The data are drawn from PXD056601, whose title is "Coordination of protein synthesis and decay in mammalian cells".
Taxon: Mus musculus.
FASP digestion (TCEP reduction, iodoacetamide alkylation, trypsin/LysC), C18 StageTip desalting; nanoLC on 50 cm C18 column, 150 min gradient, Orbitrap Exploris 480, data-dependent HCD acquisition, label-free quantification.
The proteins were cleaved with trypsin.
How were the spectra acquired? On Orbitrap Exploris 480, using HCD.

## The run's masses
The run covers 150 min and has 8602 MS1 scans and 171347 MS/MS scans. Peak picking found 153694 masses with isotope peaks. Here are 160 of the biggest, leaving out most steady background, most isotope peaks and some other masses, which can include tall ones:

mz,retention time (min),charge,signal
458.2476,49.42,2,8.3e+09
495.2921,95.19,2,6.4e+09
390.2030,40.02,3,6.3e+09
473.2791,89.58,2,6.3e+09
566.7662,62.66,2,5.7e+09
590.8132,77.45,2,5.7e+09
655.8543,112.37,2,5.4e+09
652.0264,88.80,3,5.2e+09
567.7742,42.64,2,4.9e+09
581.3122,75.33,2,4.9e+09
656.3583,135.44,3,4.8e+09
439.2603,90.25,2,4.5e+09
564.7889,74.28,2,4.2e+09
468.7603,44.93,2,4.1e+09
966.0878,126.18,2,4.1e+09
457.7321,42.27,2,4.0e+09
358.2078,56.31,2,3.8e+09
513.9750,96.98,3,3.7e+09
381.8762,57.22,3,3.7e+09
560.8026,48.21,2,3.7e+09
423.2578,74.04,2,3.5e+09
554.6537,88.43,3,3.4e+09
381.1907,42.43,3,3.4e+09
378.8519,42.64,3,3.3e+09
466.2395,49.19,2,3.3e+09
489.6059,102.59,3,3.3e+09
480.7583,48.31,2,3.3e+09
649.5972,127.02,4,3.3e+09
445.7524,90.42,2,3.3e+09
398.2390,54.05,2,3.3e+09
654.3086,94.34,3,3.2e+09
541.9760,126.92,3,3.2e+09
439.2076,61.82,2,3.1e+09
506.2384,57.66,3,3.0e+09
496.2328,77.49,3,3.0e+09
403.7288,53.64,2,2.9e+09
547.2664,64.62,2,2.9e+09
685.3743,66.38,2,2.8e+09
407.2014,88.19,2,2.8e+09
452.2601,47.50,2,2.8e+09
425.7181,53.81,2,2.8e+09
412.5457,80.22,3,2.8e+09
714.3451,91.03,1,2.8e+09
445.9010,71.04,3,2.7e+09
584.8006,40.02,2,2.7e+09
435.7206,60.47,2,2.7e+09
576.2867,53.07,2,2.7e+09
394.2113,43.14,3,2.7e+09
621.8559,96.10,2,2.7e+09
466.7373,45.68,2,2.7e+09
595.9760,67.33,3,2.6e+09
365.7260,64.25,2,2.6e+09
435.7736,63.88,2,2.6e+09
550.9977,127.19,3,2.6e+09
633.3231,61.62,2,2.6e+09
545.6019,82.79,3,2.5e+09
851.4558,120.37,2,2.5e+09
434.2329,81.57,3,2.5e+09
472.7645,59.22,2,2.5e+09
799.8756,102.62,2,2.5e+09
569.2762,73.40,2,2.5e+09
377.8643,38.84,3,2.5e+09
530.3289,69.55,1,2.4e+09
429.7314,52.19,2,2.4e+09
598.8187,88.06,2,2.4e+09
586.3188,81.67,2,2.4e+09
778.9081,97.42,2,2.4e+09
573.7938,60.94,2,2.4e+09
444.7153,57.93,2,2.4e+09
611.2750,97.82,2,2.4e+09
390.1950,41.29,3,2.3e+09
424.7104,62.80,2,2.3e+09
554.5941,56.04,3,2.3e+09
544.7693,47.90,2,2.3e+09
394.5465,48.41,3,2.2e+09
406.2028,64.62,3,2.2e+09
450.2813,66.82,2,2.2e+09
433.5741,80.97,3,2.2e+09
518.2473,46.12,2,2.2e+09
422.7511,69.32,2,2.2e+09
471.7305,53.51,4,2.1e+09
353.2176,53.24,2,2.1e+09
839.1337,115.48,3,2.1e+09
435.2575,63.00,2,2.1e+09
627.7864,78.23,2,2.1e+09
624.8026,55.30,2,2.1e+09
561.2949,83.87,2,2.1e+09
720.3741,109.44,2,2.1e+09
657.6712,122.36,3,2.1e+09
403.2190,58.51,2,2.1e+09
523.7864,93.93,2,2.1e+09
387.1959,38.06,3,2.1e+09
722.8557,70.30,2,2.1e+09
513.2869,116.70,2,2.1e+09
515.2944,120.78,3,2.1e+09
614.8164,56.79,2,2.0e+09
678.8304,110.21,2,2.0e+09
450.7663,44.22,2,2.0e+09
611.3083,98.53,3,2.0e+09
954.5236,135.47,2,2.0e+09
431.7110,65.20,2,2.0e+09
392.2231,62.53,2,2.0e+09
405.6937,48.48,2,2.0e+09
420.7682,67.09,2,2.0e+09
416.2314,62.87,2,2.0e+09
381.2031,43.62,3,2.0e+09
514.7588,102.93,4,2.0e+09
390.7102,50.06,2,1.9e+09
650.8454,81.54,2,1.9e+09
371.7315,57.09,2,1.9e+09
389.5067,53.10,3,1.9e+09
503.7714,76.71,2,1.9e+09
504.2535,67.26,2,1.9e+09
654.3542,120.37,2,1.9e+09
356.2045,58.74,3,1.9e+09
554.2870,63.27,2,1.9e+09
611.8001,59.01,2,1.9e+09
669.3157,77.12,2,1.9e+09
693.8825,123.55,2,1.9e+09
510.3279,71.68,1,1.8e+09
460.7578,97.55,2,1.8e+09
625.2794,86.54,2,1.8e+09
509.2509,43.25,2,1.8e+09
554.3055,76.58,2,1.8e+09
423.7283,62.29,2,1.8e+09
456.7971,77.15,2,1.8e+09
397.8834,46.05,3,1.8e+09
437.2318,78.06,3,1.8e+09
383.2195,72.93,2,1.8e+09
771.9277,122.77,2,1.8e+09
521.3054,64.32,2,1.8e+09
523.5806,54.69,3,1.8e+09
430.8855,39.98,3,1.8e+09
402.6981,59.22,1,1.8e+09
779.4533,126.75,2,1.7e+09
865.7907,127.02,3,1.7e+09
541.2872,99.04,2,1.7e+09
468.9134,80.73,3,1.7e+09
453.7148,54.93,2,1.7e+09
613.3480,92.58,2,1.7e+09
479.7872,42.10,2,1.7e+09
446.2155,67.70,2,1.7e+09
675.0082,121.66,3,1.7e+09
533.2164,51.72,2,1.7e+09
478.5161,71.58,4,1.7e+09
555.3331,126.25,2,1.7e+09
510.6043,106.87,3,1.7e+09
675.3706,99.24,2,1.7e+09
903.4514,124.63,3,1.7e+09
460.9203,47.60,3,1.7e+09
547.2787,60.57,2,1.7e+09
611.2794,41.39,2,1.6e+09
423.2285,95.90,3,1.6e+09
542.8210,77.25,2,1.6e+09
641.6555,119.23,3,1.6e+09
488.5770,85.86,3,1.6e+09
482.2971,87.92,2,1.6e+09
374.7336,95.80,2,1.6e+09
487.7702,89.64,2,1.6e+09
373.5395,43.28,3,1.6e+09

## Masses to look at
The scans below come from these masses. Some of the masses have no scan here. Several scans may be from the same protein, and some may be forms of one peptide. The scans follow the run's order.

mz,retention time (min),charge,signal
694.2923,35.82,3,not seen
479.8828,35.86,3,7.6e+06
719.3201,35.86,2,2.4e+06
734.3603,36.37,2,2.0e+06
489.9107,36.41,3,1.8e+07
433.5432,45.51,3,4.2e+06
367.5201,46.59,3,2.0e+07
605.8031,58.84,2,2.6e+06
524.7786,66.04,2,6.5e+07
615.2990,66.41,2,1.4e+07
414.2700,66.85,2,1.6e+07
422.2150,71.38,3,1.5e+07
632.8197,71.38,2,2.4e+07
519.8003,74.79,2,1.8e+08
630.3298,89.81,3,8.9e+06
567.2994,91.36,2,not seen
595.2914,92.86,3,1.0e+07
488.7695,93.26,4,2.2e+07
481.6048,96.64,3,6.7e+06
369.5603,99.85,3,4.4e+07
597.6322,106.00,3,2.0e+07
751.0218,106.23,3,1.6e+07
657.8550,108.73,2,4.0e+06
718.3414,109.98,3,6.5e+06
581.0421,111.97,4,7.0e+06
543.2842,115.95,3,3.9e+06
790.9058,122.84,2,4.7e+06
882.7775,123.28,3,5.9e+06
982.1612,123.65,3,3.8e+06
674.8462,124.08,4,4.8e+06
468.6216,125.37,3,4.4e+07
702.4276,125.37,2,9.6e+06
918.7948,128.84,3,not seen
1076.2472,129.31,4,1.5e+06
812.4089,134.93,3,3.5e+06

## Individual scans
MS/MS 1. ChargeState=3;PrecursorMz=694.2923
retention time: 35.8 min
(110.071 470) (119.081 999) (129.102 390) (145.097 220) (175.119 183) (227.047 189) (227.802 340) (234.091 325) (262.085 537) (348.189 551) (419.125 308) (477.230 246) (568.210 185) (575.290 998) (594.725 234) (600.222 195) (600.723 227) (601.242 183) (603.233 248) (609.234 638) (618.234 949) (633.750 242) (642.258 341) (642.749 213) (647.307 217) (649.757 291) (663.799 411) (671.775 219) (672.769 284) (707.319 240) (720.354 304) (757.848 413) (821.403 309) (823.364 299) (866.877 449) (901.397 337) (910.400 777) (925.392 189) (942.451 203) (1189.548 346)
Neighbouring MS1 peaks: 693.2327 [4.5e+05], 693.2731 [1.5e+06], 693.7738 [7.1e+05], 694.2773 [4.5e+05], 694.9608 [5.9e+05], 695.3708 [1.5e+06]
Ions assigned:
y19(2+) 910.40
y4 348.19
b2 262.09
Imm-H 110.07
y18(2+) 866.88
y16(2+) 757.85
y14(2+) 663.80
y1-H2O 129.10
y13 1189.55
y19-H2O(2+) 901.40
a2 234.09
y9 821.40
y8 720.35
y17(2+) 823.36
y5 477.23
y15(2+) 707.32
Match: TC(cam)SSMTSHGSSHTSGVESGGK
Confidence in the match: 0.99
Could also be: none close

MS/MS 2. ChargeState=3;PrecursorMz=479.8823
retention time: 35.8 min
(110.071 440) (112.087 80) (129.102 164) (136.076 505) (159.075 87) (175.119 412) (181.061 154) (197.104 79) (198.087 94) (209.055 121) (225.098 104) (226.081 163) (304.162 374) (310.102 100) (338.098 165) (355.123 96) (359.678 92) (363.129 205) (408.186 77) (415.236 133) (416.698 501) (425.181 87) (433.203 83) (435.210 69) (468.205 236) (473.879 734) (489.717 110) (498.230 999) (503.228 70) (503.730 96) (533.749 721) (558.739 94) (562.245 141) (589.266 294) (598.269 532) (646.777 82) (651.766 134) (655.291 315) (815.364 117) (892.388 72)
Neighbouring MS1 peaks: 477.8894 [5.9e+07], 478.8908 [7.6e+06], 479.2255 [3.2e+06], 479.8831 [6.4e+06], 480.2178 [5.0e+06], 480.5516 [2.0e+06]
Ions assigned:
y7(2+) 498.23
p-H2O(3+) 473.88
y8(2+) 533.75
y9(2+) 598.27
Imm-Y 136.08
y6(2+) 416.70
y1 175.12
y2 304.16
y10(2+) 655.29
y9-H2O(2+) 589.27
b2-NH3 226.08
y4 562.25
y6-NH3 815.36
y7-NH3(2+) 489.72
b2-H2O 225.10
b3-NH3 355.12
b9-H2O(2+) 558.74
y5(2+) 359.68
b4-H2O 425.18
y3 433.20
y10-NH3(2+) 646.78
Imm-R-NH3 112.09
y6-NH3(2+) 408.19
Match: QNEAYNREEER
Confidence in the match: 0.99
Could also be: none close

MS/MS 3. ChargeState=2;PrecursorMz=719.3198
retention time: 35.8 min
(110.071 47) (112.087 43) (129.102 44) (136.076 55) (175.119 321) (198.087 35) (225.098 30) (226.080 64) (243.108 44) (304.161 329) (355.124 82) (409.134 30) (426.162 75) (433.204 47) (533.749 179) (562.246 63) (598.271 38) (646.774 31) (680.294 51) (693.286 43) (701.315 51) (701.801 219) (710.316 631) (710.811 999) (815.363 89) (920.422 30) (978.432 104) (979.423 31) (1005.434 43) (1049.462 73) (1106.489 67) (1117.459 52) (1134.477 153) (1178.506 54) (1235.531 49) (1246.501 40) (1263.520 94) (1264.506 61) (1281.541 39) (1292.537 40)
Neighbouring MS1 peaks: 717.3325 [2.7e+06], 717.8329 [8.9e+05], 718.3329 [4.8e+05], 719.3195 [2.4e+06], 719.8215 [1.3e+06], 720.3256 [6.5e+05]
The same neutral mass as scan 2, in a different charge state and at about the same time. The peaks in common include scan 2's y1, y2, y3, y4, y8(2+) and y9(2+).
Ions assigned:
p-NH3(2+) 710.81
p-H2O(2+) 710.32
y2 304.16
y1 175.12
y8(2+) 533.75
b9 1134.48
y7-NH3 978.43
b10 1263.52
y6-NH3 815.36
b3-NH3 355.12
b4-NH3 426.16
y8-NH3 1049.46
a9 1106.49
b2-NH3 226.08
y4 562.25
Imm-Y 136.08
y9-NH3 1178.51
b9-NH3 1117.46
y5-NH3 701.32
a10 1235.53
y3 433.20
b2 243.11
Imm-R-NH3 112.09
b8 1005.43
y10-NH3 1292.54
b10-NH3 1246.50
y9(2+) 598.27
y10-NH3(2+) 646.77
b2-H2O 225.10
Match: QNEAYNREEER
Confidence in the match: 0.99
Could also be: none close

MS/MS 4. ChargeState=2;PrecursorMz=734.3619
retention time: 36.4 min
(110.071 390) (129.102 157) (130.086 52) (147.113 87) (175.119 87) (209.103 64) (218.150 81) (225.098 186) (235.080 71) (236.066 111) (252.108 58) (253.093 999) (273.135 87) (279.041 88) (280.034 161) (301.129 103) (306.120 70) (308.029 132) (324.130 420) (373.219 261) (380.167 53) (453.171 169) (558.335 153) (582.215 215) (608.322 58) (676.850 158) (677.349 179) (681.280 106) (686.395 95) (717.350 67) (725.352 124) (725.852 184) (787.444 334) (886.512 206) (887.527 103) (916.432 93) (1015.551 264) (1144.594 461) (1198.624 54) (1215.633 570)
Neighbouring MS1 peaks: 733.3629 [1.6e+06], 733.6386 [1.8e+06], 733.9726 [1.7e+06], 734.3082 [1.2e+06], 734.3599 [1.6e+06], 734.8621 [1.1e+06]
Ions assigned:
b2 253.09
y11 1215.63
y10 1144.59
b3 324.13
Imm-H 110.07
y7 787.44
y9 1015.55
y3 373.22
b5 582.22
y8 886.51
a2 225.10
p-NH3(2+) 725.85
y12(2+) isotope 677.35
b4 453.17
y12(2+) 676.85
y5 558.34
p-H2O(2+) 725.35
b6 681.28
y6 686.40
y1 175.12
b2-H2O 235.08
b3-H2O 306.12
int(HA) 209.10
y11(2+) 608.32
Match: DHAEEVTQGKPTR
Confidence in the match: 0.99
Could also be: none close

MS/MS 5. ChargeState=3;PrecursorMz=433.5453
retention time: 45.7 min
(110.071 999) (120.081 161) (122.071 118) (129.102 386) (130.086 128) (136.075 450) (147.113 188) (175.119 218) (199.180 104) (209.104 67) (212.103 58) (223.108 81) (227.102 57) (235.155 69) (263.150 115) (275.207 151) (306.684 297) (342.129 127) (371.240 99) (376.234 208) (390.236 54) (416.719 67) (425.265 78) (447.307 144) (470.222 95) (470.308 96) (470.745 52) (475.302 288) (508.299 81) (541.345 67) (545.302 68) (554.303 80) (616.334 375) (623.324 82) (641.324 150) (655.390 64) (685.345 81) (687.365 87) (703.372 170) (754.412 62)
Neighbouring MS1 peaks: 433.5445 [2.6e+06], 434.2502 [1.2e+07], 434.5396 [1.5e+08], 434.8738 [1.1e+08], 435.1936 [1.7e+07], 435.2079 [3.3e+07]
Ions assigned: no ion series assigned
Match: no confident match

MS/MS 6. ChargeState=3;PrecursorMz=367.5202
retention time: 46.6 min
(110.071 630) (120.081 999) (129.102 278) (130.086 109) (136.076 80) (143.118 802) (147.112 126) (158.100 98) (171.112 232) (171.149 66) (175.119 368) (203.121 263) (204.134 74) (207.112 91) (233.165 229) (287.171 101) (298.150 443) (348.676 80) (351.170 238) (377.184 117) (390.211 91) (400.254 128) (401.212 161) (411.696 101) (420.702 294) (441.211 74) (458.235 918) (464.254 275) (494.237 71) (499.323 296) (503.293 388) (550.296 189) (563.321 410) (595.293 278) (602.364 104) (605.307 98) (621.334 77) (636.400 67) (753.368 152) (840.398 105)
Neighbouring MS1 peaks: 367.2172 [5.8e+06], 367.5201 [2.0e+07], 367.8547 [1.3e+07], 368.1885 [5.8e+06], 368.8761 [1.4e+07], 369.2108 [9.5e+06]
Ions assigned:
Imm-F 120.08
y4 458.24
Imm-H 110.07
y5(2+) 298.15
y1 175.12
y8(2+) 420.70
y5 595.29
a2 233.17
y3 401.21
y7 753.37
y7(2+) 377.18
y8 840.40
y8-H2O(2+) 411.70
y6(2+) 348.68
y4-NH3 441.21
y9(2+) 494.24
Match: LFSGTHGPER
Confidence in the match: 0.99
Could also be: none close

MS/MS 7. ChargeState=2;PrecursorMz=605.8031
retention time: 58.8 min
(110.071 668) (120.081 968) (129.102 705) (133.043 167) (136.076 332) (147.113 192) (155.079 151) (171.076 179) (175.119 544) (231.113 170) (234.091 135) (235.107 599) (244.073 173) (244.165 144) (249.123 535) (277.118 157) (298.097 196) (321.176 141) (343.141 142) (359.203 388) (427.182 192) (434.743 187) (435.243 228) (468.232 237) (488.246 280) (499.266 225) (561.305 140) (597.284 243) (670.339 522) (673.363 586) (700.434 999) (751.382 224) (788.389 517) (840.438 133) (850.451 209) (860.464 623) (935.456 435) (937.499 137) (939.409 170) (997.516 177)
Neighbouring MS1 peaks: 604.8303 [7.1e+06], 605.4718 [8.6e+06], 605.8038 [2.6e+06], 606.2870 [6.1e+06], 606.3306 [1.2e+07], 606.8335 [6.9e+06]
Ions assigned:
y1-H2O 129.10
p-NH3(2+) 597.28
y7 751.38
y8 850.45
y1 147.11
b2-H2O 244.07
a1 133.04
b3-H2O 343.14
y3 321.18
a2 234.09
Match: C(cam)TVVSETISSK
Confidence in the match: 0.80
Could also be: ASDPGLPAEEPK, probability 0.10
The evidence is split between these peptides.

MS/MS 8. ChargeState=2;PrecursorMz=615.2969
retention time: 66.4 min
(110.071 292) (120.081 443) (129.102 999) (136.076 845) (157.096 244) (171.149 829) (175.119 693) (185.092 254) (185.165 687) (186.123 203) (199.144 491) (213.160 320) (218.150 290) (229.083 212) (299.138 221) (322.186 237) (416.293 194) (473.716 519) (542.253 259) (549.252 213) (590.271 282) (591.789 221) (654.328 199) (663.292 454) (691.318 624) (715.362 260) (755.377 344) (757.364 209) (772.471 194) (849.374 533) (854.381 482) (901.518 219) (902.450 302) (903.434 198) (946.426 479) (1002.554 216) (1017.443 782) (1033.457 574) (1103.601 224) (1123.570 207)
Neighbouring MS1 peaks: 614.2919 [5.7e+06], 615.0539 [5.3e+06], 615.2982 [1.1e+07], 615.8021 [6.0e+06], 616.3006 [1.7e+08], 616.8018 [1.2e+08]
Ions assigned:
Imm-Y 136.08
y8 1017.44
y1 175.12
a2 185.17
y6 691.32
y7 854.38
b2 213.16
y5 590.27
Match: LVYYTGC(cam)PTR
Confidence in the match: 0.90
Could also be: none close

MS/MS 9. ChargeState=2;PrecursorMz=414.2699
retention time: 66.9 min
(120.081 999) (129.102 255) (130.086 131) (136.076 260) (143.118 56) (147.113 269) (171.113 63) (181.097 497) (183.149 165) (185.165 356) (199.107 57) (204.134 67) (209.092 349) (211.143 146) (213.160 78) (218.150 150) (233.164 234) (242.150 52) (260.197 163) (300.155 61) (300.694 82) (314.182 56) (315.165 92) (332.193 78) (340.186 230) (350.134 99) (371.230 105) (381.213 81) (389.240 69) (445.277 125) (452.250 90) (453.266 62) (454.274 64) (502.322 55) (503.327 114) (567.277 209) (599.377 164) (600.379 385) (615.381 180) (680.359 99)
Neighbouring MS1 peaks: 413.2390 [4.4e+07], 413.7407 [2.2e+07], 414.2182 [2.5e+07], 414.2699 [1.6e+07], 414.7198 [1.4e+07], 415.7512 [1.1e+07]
Ions assigned:
a2 185.17
y1 147.11
y1-H2O 129.10
y6 615.38
y1-NH3 130.09
y4 445.28
y3-NH3 315.17
y3 332.19
b2 213.16
y2 204.13
y3-H2O 314.18
Match: LVAVLQGK
Confidence in the match: 0.99
Could also be: none close

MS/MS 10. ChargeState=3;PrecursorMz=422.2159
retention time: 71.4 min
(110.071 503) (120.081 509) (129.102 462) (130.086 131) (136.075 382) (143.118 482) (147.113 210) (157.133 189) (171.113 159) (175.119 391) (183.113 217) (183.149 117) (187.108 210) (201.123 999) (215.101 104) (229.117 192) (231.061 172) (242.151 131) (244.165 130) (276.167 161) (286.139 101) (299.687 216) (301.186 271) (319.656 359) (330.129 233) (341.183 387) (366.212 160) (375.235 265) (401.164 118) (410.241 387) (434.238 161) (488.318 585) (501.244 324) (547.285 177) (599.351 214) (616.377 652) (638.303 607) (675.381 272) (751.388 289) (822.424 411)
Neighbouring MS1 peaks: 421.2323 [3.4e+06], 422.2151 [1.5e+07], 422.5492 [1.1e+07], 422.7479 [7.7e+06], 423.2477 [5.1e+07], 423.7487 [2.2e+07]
Ions assigned:
a2 201.12
y4 638.30
Imm-H 110.07
y6 822.42
y1 175.12
Imm-Y 136.08
y4(2+) 319.66
y3 501.24
y5 751.39
int(DDV) 330.13
b2 229.12
int(DDVA) 401.16
int(DVA) 286.14
Match: LDDVAIHYYR
Confidence in the match: 0.99
Could also be: none close

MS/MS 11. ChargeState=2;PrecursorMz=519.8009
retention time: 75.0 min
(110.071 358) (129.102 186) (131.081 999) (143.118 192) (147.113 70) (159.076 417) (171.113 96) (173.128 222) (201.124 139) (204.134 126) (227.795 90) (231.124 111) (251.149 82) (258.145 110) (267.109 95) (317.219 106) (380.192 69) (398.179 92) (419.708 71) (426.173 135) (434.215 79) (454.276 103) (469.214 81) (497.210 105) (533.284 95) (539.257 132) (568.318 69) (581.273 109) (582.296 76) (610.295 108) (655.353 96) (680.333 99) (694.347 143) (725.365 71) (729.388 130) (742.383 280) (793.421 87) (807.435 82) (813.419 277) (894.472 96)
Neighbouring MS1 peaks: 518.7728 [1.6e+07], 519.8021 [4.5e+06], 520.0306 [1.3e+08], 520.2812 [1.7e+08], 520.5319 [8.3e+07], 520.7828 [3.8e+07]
Ions assigned: no ion series assigned
Match: no confident match
Part of the spectrum fits: SAVADKHELLSLASSNHLGK (4+, m/z 520.03): y1 147.11, b2 159.08, y2 204.13, b3 258.15, y3 317.22, y4 454.28, y5 568.32, y6 655.35, y7 742.38, y8 813.42

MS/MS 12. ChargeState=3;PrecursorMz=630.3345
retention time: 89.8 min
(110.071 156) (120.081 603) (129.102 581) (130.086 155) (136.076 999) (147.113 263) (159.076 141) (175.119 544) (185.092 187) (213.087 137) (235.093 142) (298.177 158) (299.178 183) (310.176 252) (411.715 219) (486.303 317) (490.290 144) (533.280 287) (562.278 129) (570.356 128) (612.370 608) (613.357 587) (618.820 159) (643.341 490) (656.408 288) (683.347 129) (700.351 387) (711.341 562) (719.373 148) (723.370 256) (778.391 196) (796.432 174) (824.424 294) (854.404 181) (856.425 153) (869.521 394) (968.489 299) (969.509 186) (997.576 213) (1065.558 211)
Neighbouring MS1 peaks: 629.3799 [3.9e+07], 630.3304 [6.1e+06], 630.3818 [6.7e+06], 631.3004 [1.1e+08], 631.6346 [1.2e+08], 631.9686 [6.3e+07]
Ions assigned:
b6 711.34
y1 175.12
y5 643.34
b7 824.42
y9(2+) 533.28
y9 1065.56
a7 796.43
a6 683.35
Match: RAPEQELPPLDPEEIR
Confidence in the match: 0.90
Could also be: none close

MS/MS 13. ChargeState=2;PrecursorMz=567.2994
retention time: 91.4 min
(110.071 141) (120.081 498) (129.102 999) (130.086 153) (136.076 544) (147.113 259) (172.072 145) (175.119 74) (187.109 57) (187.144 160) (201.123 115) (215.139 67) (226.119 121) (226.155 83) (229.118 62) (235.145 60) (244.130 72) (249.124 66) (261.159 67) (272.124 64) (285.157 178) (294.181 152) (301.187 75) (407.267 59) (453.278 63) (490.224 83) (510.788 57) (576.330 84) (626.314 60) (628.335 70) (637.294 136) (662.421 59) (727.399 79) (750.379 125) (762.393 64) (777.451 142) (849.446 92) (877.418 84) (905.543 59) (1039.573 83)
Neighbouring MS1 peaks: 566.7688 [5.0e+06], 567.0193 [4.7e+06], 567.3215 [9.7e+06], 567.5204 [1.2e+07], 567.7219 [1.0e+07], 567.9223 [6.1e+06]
Ions assigned:
y1-H2O 129.10
Imm-F 120.08
y1 147.11
b3 285.16
y1-NH3 130.09
b2 172.07
y6 637.29
y7 750.38
y8 849.45
y5 490.22
y2-NH3 187.11
Match: NGLVLFGNDGK
Confidence in the match: 0.99
Could also be: none close

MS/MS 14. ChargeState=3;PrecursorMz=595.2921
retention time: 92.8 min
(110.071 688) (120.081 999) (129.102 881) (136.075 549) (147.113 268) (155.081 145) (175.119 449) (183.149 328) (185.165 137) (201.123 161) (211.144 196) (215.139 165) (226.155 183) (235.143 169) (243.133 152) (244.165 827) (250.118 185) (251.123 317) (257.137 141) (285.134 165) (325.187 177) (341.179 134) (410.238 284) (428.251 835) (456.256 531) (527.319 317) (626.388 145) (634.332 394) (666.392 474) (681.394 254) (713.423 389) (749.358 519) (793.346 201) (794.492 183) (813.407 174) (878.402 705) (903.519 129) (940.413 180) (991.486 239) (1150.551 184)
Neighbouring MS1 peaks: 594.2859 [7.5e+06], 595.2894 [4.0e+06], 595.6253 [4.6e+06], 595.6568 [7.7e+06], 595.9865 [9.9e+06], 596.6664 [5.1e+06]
Ions assigned:
Imm-F 120.08
Imm-H 110.07
y4 456.26
y6 666.39
y1 175.12
a2 251.12
y6-NH3(2+) 325.19
Match: MFSLQHDC(cam)VPLPPSR
Confidence in the match: 0.60
Could also be: none close
Likely co-fragmented peptide: VEKIPGGIIEDSC(cam)VLR (3+, m/z 595.66): y5 634.33, b7 681.39, y6 749.36, y7 878.40, y8 991.49

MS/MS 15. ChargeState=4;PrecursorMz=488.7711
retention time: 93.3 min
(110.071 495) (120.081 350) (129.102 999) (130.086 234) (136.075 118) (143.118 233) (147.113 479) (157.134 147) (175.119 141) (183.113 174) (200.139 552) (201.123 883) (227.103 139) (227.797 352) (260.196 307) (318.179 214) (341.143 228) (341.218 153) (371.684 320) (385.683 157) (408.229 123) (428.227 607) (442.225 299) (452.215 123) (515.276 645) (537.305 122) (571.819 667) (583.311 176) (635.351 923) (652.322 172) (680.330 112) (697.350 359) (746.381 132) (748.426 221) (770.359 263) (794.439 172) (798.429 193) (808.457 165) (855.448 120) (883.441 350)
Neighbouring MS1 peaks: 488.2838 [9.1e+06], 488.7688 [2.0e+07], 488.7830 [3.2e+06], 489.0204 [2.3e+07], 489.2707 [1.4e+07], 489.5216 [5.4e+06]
Ions assigned:
y1-H2O 129.10
a2 201.12
y9(2+) 571.82
y8(2+) 515.28
Imm-H 110.07
y1 147.11
b6 697.35
Imm-F 120.08
y2 260.20
y1-NH3 130.09
int(PEN) 341.14
y13(2+) 798.43
b5 583.31
int(NIL) 341.22
y6(2+) 408.23
b6-NH3 680.33
Match: DLKPENILVDRDFHIK
Confidence in the match: 0.99
Could also be: none close

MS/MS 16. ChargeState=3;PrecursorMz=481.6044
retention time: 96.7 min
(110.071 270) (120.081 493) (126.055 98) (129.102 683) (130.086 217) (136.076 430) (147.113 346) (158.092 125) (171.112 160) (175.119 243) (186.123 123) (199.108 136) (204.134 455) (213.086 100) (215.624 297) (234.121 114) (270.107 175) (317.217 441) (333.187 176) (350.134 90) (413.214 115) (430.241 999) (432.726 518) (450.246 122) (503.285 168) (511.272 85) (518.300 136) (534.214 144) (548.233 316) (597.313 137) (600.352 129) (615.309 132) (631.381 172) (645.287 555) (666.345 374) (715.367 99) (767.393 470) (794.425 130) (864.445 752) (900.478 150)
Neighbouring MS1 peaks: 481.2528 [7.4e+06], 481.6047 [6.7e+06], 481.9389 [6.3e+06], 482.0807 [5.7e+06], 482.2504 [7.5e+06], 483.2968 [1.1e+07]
Ions assigned:
y4 430.24
Imm-F 120.08
y4(2+) 215.62
y1 175.12
y3 333.19
int(PDG) 270.11
b5 631.38
int(FEIL) 503.29
b8 900.48
b4 518.30
y6 600.35
y1-NH3 158.09
y4-NH3 413.21
y7 715.37
Match: KFEILPDGLPSAR
Confidence in the match: 0.99
Could also be: none close

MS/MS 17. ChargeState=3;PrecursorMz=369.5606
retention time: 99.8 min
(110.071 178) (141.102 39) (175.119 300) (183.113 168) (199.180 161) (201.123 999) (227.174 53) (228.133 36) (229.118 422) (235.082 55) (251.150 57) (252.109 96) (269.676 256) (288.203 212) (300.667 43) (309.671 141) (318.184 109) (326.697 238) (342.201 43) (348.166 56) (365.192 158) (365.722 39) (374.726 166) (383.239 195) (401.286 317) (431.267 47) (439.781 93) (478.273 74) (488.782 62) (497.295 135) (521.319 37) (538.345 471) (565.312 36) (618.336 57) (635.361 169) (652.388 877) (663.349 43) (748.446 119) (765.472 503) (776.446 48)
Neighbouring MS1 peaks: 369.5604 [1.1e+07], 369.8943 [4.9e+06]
Ions assigned:
a2 201.12
y5 652.39
y6 765.47
y4 538.35
b2 229.12
y3 401.29
y1 175.12
y4(2+) 269.68
y5(2+) 326.70
y2 288.20
y6(2+) 383.24
Imm-H 110.07
y5-NH3 635.36
y6-NH3(2+) 374.73
int(LL-CO) 199.18
int(LNH) 365.19
y8(2+) 497.30
y6-NH3 748.45
y5-NH3(2+) 318.18
int(NH) 252.11
y7(2+) 439.78
int(LLNH) 478.27
y8-NH3(2+) 488.78
int(HL) 251.15
int(LL) 227.17
y7-NH3(2+) 431.27
b3 342.20
y4-NH3 521.32
int(LN) 228.13
Match: IDLLNHLIR
Confidence in the match: 0.99
Could also be: none close

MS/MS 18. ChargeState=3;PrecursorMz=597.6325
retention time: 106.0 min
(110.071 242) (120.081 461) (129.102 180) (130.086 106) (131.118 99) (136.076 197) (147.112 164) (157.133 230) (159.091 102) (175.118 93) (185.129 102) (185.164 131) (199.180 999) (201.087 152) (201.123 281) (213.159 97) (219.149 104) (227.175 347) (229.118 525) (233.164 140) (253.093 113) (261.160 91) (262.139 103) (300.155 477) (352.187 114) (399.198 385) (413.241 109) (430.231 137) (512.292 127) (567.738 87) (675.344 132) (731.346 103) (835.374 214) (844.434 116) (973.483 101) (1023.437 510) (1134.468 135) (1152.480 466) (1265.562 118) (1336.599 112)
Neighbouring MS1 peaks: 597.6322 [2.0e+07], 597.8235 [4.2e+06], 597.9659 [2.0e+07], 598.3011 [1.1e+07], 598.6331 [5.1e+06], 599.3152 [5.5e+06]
Ions assigned:
a2 199.18
int(VE) 229.12
y8 1023.44
int(VEA) 300.16
y9 1152.48
y3 399.20
b2 227.18
int(VE-CO) 201.12
Imm-H 110.07
int(AI-CO) 157.13
y6 835.37
Imm-Y 136.08
y1-H2O 129.10
y1 147.11
int(EA) 201.09
y9-H2O 1134.47
y5 675.34
int(IV-CO) 185.16
y10 1265.56
int(HD) 253.09
y11 1336.60
int(IVEA) 413.24
y1-NH3 130.09
y2 262.14
int(AI) 185.13
int(IV) 213.16
y9-H2O(2+) 567.74
Match: IIVEAIEGMC(cam)YLHDK
Confidence in the match: 0.99
Could also be: none close

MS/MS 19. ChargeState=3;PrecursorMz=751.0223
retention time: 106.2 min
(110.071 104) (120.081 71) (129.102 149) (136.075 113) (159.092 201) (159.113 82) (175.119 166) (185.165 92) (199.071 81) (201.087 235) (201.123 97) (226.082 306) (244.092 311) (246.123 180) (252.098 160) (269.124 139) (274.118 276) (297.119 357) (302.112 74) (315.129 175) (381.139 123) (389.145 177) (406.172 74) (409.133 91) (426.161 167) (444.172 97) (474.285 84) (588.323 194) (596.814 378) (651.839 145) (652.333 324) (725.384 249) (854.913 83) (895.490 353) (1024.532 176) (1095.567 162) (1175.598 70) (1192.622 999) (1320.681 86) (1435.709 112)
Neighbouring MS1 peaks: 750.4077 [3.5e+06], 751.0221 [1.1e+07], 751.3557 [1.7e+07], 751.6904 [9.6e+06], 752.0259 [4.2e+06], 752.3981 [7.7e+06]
Ions assigned:
y10 1192.62
y10(2+) 596.81
b3-H2O 297.12
y7 895.49
y11-NH3(2+) 652.33
b2 244.09
b2-H2O 226.08
int(SW) 274.12
y5 725.38
int(AE) 201.09
Imm-W 159.09
y4 588.32
int(SW-CO) 246.12
int(SWD) 389.15
y8 1024.53
b3 315.13
b4-H2O 426.16
y1 175.12
y9 1095.57
y11-H2O(2+) 651.84
y12 1435.71
Imm-H 110.07
b4 444.17
y11 1320.68
y3 474.29
y14(2+) 854.91
int(WD) 302.11
y10-NH3 1175.60
Match: ENAEVSWDQPAEGLHNWIR
Confidence in the match: 0.99
Could also be: none close

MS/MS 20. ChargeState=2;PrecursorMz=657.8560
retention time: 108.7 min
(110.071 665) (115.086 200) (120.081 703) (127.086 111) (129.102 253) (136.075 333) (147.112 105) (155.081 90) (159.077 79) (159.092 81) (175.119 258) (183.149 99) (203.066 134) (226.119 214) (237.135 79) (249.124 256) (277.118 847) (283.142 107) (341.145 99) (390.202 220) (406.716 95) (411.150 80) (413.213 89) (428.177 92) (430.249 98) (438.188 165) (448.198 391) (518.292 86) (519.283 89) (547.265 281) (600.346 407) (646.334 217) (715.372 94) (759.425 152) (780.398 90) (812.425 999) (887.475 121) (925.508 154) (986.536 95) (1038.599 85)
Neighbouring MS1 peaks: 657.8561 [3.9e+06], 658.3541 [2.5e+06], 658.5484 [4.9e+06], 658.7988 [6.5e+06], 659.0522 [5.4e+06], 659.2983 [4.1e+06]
Ions assigned:
y8 812.43
b2 277.12
Imm-F 120.08
b5 600.35
y1 175.12
a2 249.12
b3 390.20
y9 925.51
y8(2+) 406.72
b6 715.37
y4-NH3 413.21
y10 1038.60
int(SA) 159.08
Match: FEILPDGLPSAR
Confidence in the match: 0.99
Could also be: none close

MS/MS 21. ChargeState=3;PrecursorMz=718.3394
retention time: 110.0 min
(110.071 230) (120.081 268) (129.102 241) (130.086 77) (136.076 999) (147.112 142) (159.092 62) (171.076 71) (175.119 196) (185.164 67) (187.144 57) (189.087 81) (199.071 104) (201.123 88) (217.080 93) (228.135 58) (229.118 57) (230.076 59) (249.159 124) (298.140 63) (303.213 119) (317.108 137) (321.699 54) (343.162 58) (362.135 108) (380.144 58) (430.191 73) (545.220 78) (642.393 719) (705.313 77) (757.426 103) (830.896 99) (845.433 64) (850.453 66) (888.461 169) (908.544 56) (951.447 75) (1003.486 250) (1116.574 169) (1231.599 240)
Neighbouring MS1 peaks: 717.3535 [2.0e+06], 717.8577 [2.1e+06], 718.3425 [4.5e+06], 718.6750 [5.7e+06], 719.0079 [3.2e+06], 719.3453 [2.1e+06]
Ions assigned:
Imm-Y 136.08
y5 642.39
y8 1003.49
y10 1231.60
y1 175.12
y7 888.46
y9 1116.57
int(SDN) 317.11
y2 303.21
b3-H2O 362.14
b2-H2O 199.07
y6 757.43
y14(2+) 830.90
b2 217.08
int(IS) 201.12
a2 189.09
int(ISDN) 430.19
int(DN) 230.08
int(NL) 228.14
b3 380.14
int(DNL) 343.16
int(LD) 229.12
y5(2+) 321.70
Match: ESYISDNLDLDMDPLEKR
Confidence in the match: 0.99
Could also be: none close

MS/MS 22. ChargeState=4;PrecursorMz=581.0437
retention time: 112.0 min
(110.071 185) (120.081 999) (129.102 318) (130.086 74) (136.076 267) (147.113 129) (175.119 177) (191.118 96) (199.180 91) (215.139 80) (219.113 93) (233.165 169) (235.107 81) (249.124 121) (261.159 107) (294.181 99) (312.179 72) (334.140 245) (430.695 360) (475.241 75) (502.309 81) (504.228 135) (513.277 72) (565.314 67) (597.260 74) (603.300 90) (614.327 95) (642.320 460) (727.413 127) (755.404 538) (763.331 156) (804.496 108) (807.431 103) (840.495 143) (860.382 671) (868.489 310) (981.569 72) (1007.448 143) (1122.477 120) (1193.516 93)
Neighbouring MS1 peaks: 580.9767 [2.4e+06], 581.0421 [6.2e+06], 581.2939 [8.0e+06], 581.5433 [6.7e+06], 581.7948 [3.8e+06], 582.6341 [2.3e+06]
Ions assigned:
Imm-F 120.08
y6 860.38
b6 755.40
b5 642.32
y6(2+) 430.70
b7 868.49
Imm-Y 136.08
int(FAD) 334.14
Imm-H 110.07
y1 175.12
int(LF-CO) 233.17
y5 763.33
a7 840.50
y7 1007.45
y7(2+) 504.23
a6 727.41
y8 1122.48
int(LF) 261.16
int(FA-CO) 191.12
a5 614.33
int(FA) 219.11
y9 1193.52
y4 603.30
y3 475.24
y9(2+) 597.26
y2 312.18
b8 981.57
b4 513.28
Match: LRDQELILFADFPC(cam)QYHR
Confidence in the match: 0.99
Could also be: none close

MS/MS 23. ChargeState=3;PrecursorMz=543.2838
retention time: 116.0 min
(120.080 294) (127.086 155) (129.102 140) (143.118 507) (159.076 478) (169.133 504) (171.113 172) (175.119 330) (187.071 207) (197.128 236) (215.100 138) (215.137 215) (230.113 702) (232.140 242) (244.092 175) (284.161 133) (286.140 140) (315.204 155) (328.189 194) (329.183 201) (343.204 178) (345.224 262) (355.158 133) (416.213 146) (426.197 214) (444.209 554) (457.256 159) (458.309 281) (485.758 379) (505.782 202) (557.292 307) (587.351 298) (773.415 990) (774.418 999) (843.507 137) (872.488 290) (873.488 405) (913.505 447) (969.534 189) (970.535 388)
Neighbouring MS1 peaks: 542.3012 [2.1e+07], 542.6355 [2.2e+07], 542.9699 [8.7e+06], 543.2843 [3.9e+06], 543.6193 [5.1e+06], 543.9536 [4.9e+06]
Ions assigned:
a2 143.12
y7 913.51
y1 175.12
Imm-F 120.08
y8(2+) 505.78
b2 171.11
y7(2+) 457.26
b3 286.14
Match: GIDQFGPPMIIHFR
Confidence in the match: 0.90
Could also be: none close
Likely co-fragmented peptide: TGAIVDVPVGEELLGR (3+, m/z 542.30): b2 159.08, b3 230.11, y2 232.14, y3 345.22, y4 458.31, b6 557.29, y5 587.35, y7 773.42, y8 872.49, y9 969.53

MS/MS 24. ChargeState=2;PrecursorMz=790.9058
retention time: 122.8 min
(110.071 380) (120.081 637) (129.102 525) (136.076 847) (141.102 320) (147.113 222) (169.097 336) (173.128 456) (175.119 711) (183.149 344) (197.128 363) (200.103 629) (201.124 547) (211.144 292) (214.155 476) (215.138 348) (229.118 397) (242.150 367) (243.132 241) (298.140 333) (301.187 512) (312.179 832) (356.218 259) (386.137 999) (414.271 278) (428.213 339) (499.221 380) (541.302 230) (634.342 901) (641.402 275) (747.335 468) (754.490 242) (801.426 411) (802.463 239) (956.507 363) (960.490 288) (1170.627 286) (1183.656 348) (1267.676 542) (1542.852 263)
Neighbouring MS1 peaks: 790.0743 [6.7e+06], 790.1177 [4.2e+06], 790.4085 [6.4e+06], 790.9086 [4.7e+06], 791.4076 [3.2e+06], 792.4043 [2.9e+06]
Ions assigned:
Imm-Y 136.08
Imm-F 120.08
y1-H2O 129.10
a2 214.16
y7 801.43
b2 242.15
y1 147.11
Match: QLLYDFPWTNVGK
Confidence in the match: 0.70
Could also be: none close

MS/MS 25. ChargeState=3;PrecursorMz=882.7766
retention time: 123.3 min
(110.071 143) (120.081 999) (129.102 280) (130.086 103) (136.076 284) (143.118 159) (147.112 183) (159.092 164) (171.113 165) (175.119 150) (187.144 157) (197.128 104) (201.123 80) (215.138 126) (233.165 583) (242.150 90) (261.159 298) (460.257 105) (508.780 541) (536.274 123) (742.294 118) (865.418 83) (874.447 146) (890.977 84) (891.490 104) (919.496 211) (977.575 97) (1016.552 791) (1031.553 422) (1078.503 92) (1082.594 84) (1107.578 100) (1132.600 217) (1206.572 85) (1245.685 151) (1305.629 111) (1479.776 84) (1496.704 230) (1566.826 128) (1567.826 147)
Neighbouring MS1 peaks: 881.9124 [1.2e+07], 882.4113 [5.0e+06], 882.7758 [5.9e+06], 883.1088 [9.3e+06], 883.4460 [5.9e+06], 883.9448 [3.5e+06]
Ions assigned:
Imm-F 120.08
a2 233.17
y8 1031.55
b2 261.16
Imm-Y 136.08
y1-H2O 129.10
b14-H2O 1496.70
y9 1132.60
y1 147.11
int(TL-CO) 187.14
y10 1245.69
y13 isotope 1567.83
y13 1566.83
int(TL) 215.14
y4 536.27
int(TL-H2O) 197.13
y1-NH3 130.09
y19(2+) 1107.58
y12 1479.78
y15(2+) 890.98
int(VT) 201.12
Match: LFGDSC(cam)SVTLSSFLTPERLPYEK
Confidence in the match: 0.90
Could also be: none close

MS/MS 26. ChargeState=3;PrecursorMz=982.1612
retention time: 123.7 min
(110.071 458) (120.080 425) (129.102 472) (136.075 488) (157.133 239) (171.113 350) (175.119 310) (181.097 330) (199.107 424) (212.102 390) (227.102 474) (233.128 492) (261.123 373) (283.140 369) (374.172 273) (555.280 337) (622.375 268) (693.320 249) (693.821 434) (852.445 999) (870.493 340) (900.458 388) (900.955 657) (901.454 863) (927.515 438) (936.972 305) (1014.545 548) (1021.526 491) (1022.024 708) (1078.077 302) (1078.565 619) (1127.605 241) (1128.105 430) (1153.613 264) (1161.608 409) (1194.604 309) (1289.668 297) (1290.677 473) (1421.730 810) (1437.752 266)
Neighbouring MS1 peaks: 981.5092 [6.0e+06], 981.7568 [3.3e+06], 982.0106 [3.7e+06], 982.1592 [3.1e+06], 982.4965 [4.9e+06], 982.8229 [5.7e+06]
Ions assigned:
b8 852.45
y13 1421.73
y10 1014.55
Imm-Y 136.08
y1-H2O 129.10
y9 927.52
Imm-F 120.08
b2 199.11
y11 1161.61
a2 171.11
y8 870.49
int(PETNI) 555.28
b2-H2O 181.10
b12 1194.60
Match: TPVPETNIPGSTPTMPYFSGPVADDLIK
Confidence in the match: 0.90
Could also be: none close

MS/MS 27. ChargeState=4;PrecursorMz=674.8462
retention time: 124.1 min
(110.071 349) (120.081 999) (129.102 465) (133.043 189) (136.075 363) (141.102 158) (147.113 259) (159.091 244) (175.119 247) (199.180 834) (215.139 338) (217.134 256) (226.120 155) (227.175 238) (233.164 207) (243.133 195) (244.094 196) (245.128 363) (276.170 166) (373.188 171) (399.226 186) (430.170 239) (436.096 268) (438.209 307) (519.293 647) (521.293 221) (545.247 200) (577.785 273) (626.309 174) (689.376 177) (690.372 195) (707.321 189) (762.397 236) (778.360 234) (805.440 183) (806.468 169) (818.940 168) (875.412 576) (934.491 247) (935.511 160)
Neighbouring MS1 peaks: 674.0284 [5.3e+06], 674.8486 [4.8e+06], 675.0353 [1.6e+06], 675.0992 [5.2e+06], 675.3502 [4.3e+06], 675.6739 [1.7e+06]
Ions assigned:
a2 199.18
y9 875.41
y1-H2O 129.10
Imm-H 110.07
y9(2+) 438.21
int(C(cam)C(cam)D) 436.10
y1 147.11
b2 227.18
y8 778.36
Imm-C(cam) 133.04
y7 707.32
Match: LIC(cam)C(cam)DILDVLDKHLIPAAN(deam)TGESK
Confidence in the match: 0.50
Could also be: none close

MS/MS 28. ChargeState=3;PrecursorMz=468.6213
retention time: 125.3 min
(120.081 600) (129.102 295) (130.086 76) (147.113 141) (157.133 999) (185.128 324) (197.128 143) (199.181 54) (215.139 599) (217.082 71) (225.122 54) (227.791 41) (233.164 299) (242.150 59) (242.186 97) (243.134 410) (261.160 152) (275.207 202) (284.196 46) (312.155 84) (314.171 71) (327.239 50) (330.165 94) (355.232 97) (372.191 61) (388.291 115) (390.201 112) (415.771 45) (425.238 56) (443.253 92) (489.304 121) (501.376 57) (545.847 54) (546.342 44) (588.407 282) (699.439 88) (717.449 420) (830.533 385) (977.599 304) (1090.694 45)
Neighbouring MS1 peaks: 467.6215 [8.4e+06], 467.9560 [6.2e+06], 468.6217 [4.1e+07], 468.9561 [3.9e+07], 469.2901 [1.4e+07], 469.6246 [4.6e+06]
Ions assigned:
a2 157.13
Imm-F 120.08
int(LE-CO) 215.14
y6 717.45
int(LE) 243.13
y7 830.53
b2 185.13
y8 977.60
int(LF-CO) 233.16
y1-H2O 129.10
y5 588.41
y2 275.21
int(LF) 261.16
y1 147.11
y8(2+) 489.30
y3 388.29
int(ELF) 390.20
int(LK) 242.19
int(LES) 330.17
int(LESL) 443.25
y6-H2O 699.44
int(LES-H2O) 312.16
y1-NH3 130.09
b3 314.17
int(ES) 217.08
int(ELF-H2O) 372.19
y4 501.38
int(LE-H2O) 225.12
y9(2+) 545.85
y7(2+) 415.77
y9 1090.69
Match: ALELFLESLLKK
Confidence in the match: 0.99
Could also be: none close

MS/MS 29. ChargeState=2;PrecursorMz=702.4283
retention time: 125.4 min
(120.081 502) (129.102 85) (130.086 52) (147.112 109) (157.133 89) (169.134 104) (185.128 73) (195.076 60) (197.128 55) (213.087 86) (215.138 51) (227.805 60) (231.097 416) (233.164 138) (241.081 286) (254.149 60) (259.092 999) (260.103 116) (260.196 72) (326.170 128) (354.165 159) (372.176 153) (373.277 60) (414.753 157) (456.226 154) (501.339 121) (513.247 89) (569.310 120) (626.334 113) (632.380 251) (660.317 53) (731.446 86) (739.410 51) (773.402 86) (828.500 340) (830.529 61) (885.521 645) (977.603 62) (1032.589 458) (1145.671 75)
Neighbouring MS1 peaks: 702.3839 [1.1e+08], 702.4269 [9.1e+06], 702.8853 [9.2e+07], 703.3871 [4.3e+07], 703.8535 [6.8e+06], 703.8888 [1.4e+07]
Same neutral mass as scan 28, in a different charge state and at about the same time. The peaks in common include scan 28's b2, y1, y7 and y8.
Ions assigned:
Imm-F 120.08
y1 147.11
a2 157.13
y1-H2O 129.10
b2 185.13
y8 977.60
y7 830.53
y1-NH3 130.09
Match: ALELFLESLLKK
Confidence in the match: 0.90
Could also be: none close

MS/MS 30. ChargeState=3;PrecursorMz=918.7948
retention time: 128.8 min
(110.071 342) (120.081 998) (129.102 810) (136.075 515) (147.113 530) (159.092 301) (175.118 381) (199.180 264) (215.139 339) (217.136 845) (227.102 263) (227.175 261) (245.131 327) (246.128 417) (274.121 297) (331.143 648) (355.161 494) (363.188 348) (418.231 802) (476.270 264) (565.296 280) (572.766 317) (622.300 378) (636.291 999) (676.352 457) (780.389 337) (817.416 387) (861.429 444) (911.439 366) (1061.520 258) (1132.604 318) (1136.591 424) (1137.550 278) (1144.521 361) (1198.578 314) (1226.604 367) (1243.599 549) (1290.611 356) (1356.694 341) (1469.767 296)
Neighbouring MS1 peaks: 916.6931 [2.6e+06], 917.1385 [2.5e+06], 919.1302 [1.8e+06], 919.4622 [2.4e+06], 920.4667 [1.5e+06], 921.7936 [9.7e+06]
Ions assigned:
Imm-F 120.08
y1-H2O 129.10
y4 418.23
y1 147.11
y8 911.44
y7 780.39
b13-NH3 1469.77
y5 565.30
a2 199.18
b2 227.18
Match: LLQELNATQFNITDEIMSQFPSSK
Confidence in the match: 0.90
Could also be: none close
Likely co-fragmented peptide: MLAEDELRDAVLLVFANKQDLPNAM(ox)NAAEITDK (4+, m/z 919.46): b2 245.13, y3 363.19, y4 476.27, y6 676.35, y8 861.43, b11 1243.60

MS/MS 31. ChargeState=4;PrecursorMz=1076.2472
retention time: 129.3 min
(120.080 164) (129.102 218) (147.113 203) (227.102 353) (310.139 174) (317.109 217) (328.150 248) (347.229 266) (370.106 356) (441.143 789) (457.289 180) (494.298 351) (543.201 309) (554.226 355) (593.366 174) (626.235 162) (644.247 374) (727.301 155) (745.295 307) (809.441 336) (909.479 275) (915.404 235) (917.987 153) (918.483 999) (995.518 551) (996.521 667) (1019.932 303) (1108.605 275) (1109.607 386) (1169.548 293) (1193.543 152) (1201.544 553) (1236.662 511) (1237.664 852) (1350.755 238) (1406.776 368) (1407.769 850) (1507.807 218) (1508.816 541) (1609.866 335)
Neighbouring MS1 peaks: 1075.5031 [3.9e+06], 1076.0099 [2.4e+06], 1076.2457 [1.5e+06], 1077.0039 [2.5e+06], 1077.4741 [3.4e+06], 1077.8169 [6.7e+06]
Ions assigned:
y19(2+) 1019.93
y4 457.29
Imm-F 120.08
Match: QC(cam)IELEQQFDFLKDLVASVPDMQGDGEDNHVDGDKGPR
Confidence in the match: 0.60
Could also be: none close
Likely co-fragmented peptide: GGSDPETTGIQIWSEVFTVK (2+, m/z 1076.03): y1 147.11, b4 317.11, y3 347.23, y4 494.30, b6 543.20, y5 593.37, b8 745.30, y7 809.44, b10 915.40, y8 995.52, y9 1108.61, y10 1236.66, y12 1406.78, y13 1507.81

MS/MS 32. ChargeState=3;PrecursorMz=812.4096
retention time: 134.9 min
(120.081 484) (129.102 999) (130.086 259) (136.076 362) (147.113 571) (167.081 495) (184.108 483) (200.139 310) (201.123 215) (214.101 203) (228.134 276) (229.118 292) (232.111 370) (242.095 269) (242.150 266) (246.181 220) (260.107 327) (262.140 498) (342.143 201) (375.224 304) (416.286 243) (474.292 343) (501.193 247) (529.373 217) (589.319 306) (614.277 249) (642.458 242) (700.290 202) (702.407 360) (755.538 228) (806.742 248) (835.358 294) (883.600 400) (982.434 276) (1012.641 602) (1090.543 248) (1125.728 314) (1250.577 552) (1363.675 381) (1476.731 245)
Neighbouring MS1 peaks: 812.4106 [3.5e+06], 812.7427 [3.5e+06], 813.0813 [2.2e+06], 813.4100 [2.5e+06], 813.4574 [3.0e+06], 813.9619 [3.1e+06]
Ions assigned:
y1-H2O 129.10
y1 147.11
y10 1250.58
y2 262.14
a2 232.11
y6 702.41
y4 474.29
b2 260.11
y5 589.32
y3 375.22
int(VE) 229.12
b2-H2O 242.10
y1-NH3 130.09
y9 1090.54
p-NH3(3+) 806.74
y12 1476.73
int(VE-CO) 201.12
b6-H2O 700.29
Match: QMVETELKLIC(cam)C(cam)DILDVLDK
Confidence in the match: 0.99
Could also be: none close

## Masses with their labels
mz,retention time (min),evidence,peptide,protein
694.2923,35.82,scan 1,TC(cam)SSMTSHGSSHTSGVESGGK,Frmd6
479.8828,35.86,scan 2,QNEAYNREEER,Ripk1
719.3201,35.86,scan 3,QNEAYNREEER,Ripk1
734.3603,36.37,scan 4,DHAEEVTQGKPTR,Mdc1
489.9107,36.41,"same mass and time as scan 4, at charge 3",DHAEEVTQGKPTR,Mdc1
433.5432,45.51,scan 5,unknown,-
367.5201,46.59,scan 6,LFSGTHGPER,Mdc1
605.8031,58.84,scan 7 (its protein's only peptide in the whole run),C(cam)TVVSETISSK (uncertain),"Spty2d1, if the peptide is right (rests on one peptide)"
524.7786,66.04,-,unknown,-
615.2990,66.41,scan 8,LVYYTGC(cam)PTR,Frmd6
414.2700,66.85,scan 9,LVAVLQGK,Aars2
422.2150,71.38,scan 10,LDDVAIHYYR,Frmd6
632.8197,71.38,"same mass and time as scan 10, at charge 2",LDDVAIHYYR,Frmd6
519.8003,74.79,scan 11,unknown,-
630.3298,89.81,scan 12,RAPEQELPPLDPEEIR,Raver1
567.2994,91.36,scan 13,NGLVLFGNDGK,Aldh1l2
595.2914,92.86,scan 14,MFSLQHDC(cam)VPLPPSR (uncertain),"Ripk1, if the peptide is right"
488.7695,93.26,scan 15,DLKPENILVDRDFHIK,Ripk1
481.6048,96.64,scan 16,KFEILPDGLPSAR,Frmd6
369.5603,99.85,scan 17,IDLLNHLIR,Ripk1
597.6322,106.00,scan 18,IIVEAIEGMC(cam)YLHDK,Ripk1
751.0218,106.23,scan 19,ENAEVSWDQPAEGLHNWIR,Aldh1l2
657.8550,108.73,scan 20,FEILPDGLPSAR,Frmd6
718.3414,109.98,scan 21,ESYISDNLDLDMDPLEKR,Frmd6
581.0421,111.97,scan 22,LRDQELILFADFPC(cam)QYHR,Mdc1
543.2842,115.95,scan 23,GIDQFGPPMIIHFR,Frmd6
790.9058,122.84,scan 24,QLLYDFPWTNVGK (uncertain),"Frmd6, if the peptide is right"
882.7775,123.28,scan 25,LFGDSC(cam)SVTLSSFLTPERLPYEK,Man2c1
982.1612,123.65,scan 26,TPVPETNIPGSTPTMPYFSGPVADDLIK,Ripk1
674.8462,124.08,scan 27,LIC(cam)C(cam)DILDVLDKHLIPAAN(deam)TGESK (uncertain),"Ywhae, if the peptide is right"
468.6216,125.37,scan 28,ALELFLESLLKK,Drap1
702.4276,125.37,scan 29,ALELFLESLLKK,Drap1
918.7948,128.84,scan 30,LLQELNATQFNITDEIMSQFPSSK,Tgfb1i1
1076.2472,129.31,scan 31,QC(cam)IELEQQFDFLKDLVASVPDMQGDGEDNHVDGDKGPR (uncertain),"Drap1, if the peptide is right"
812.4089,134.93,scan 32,QMVETELKLIC(cam)C(cam)DILDVLDK,Ywhae

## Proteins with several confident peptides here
- Scans 1, 8, 10, 16, 20, 21 and 23: 7 peptides of FERM domain-containing protein 6 (Frmd6, Q8C0V9). These scans cover residues 99-112, 226-235, 286-298, 300-309, 348-365 and 423-443 of its 622 residues. Scan 24 may belong here too.
- Scans 2, 3, 15, 17, 18 and 26: 5 peptides of Receptor-interacting serine/threonine-protein kinase 1 (Ripk1, Q60855). These scans cover residues 118-132, 138-153, 400-410, 492-519 and 644-652 of its 656 residues. Scan 14 may belong here too.
- Scans 4, 6 and 22: 3 peptides of Mediator of DNA damage checkpoint protein 1 (Mdc1, Q5PSV9). These scans cover residues 36-45, 115-132 and 1487-1499 of its 1707 residues.
- Scans 13 and 19: 2 peptides of Mitochondrial 10-formyltetrahydrofolate dehydrogenase (Aldh1l2, Q8K009). These scans cover residues 229-247 and 296-306 of its 923 residues.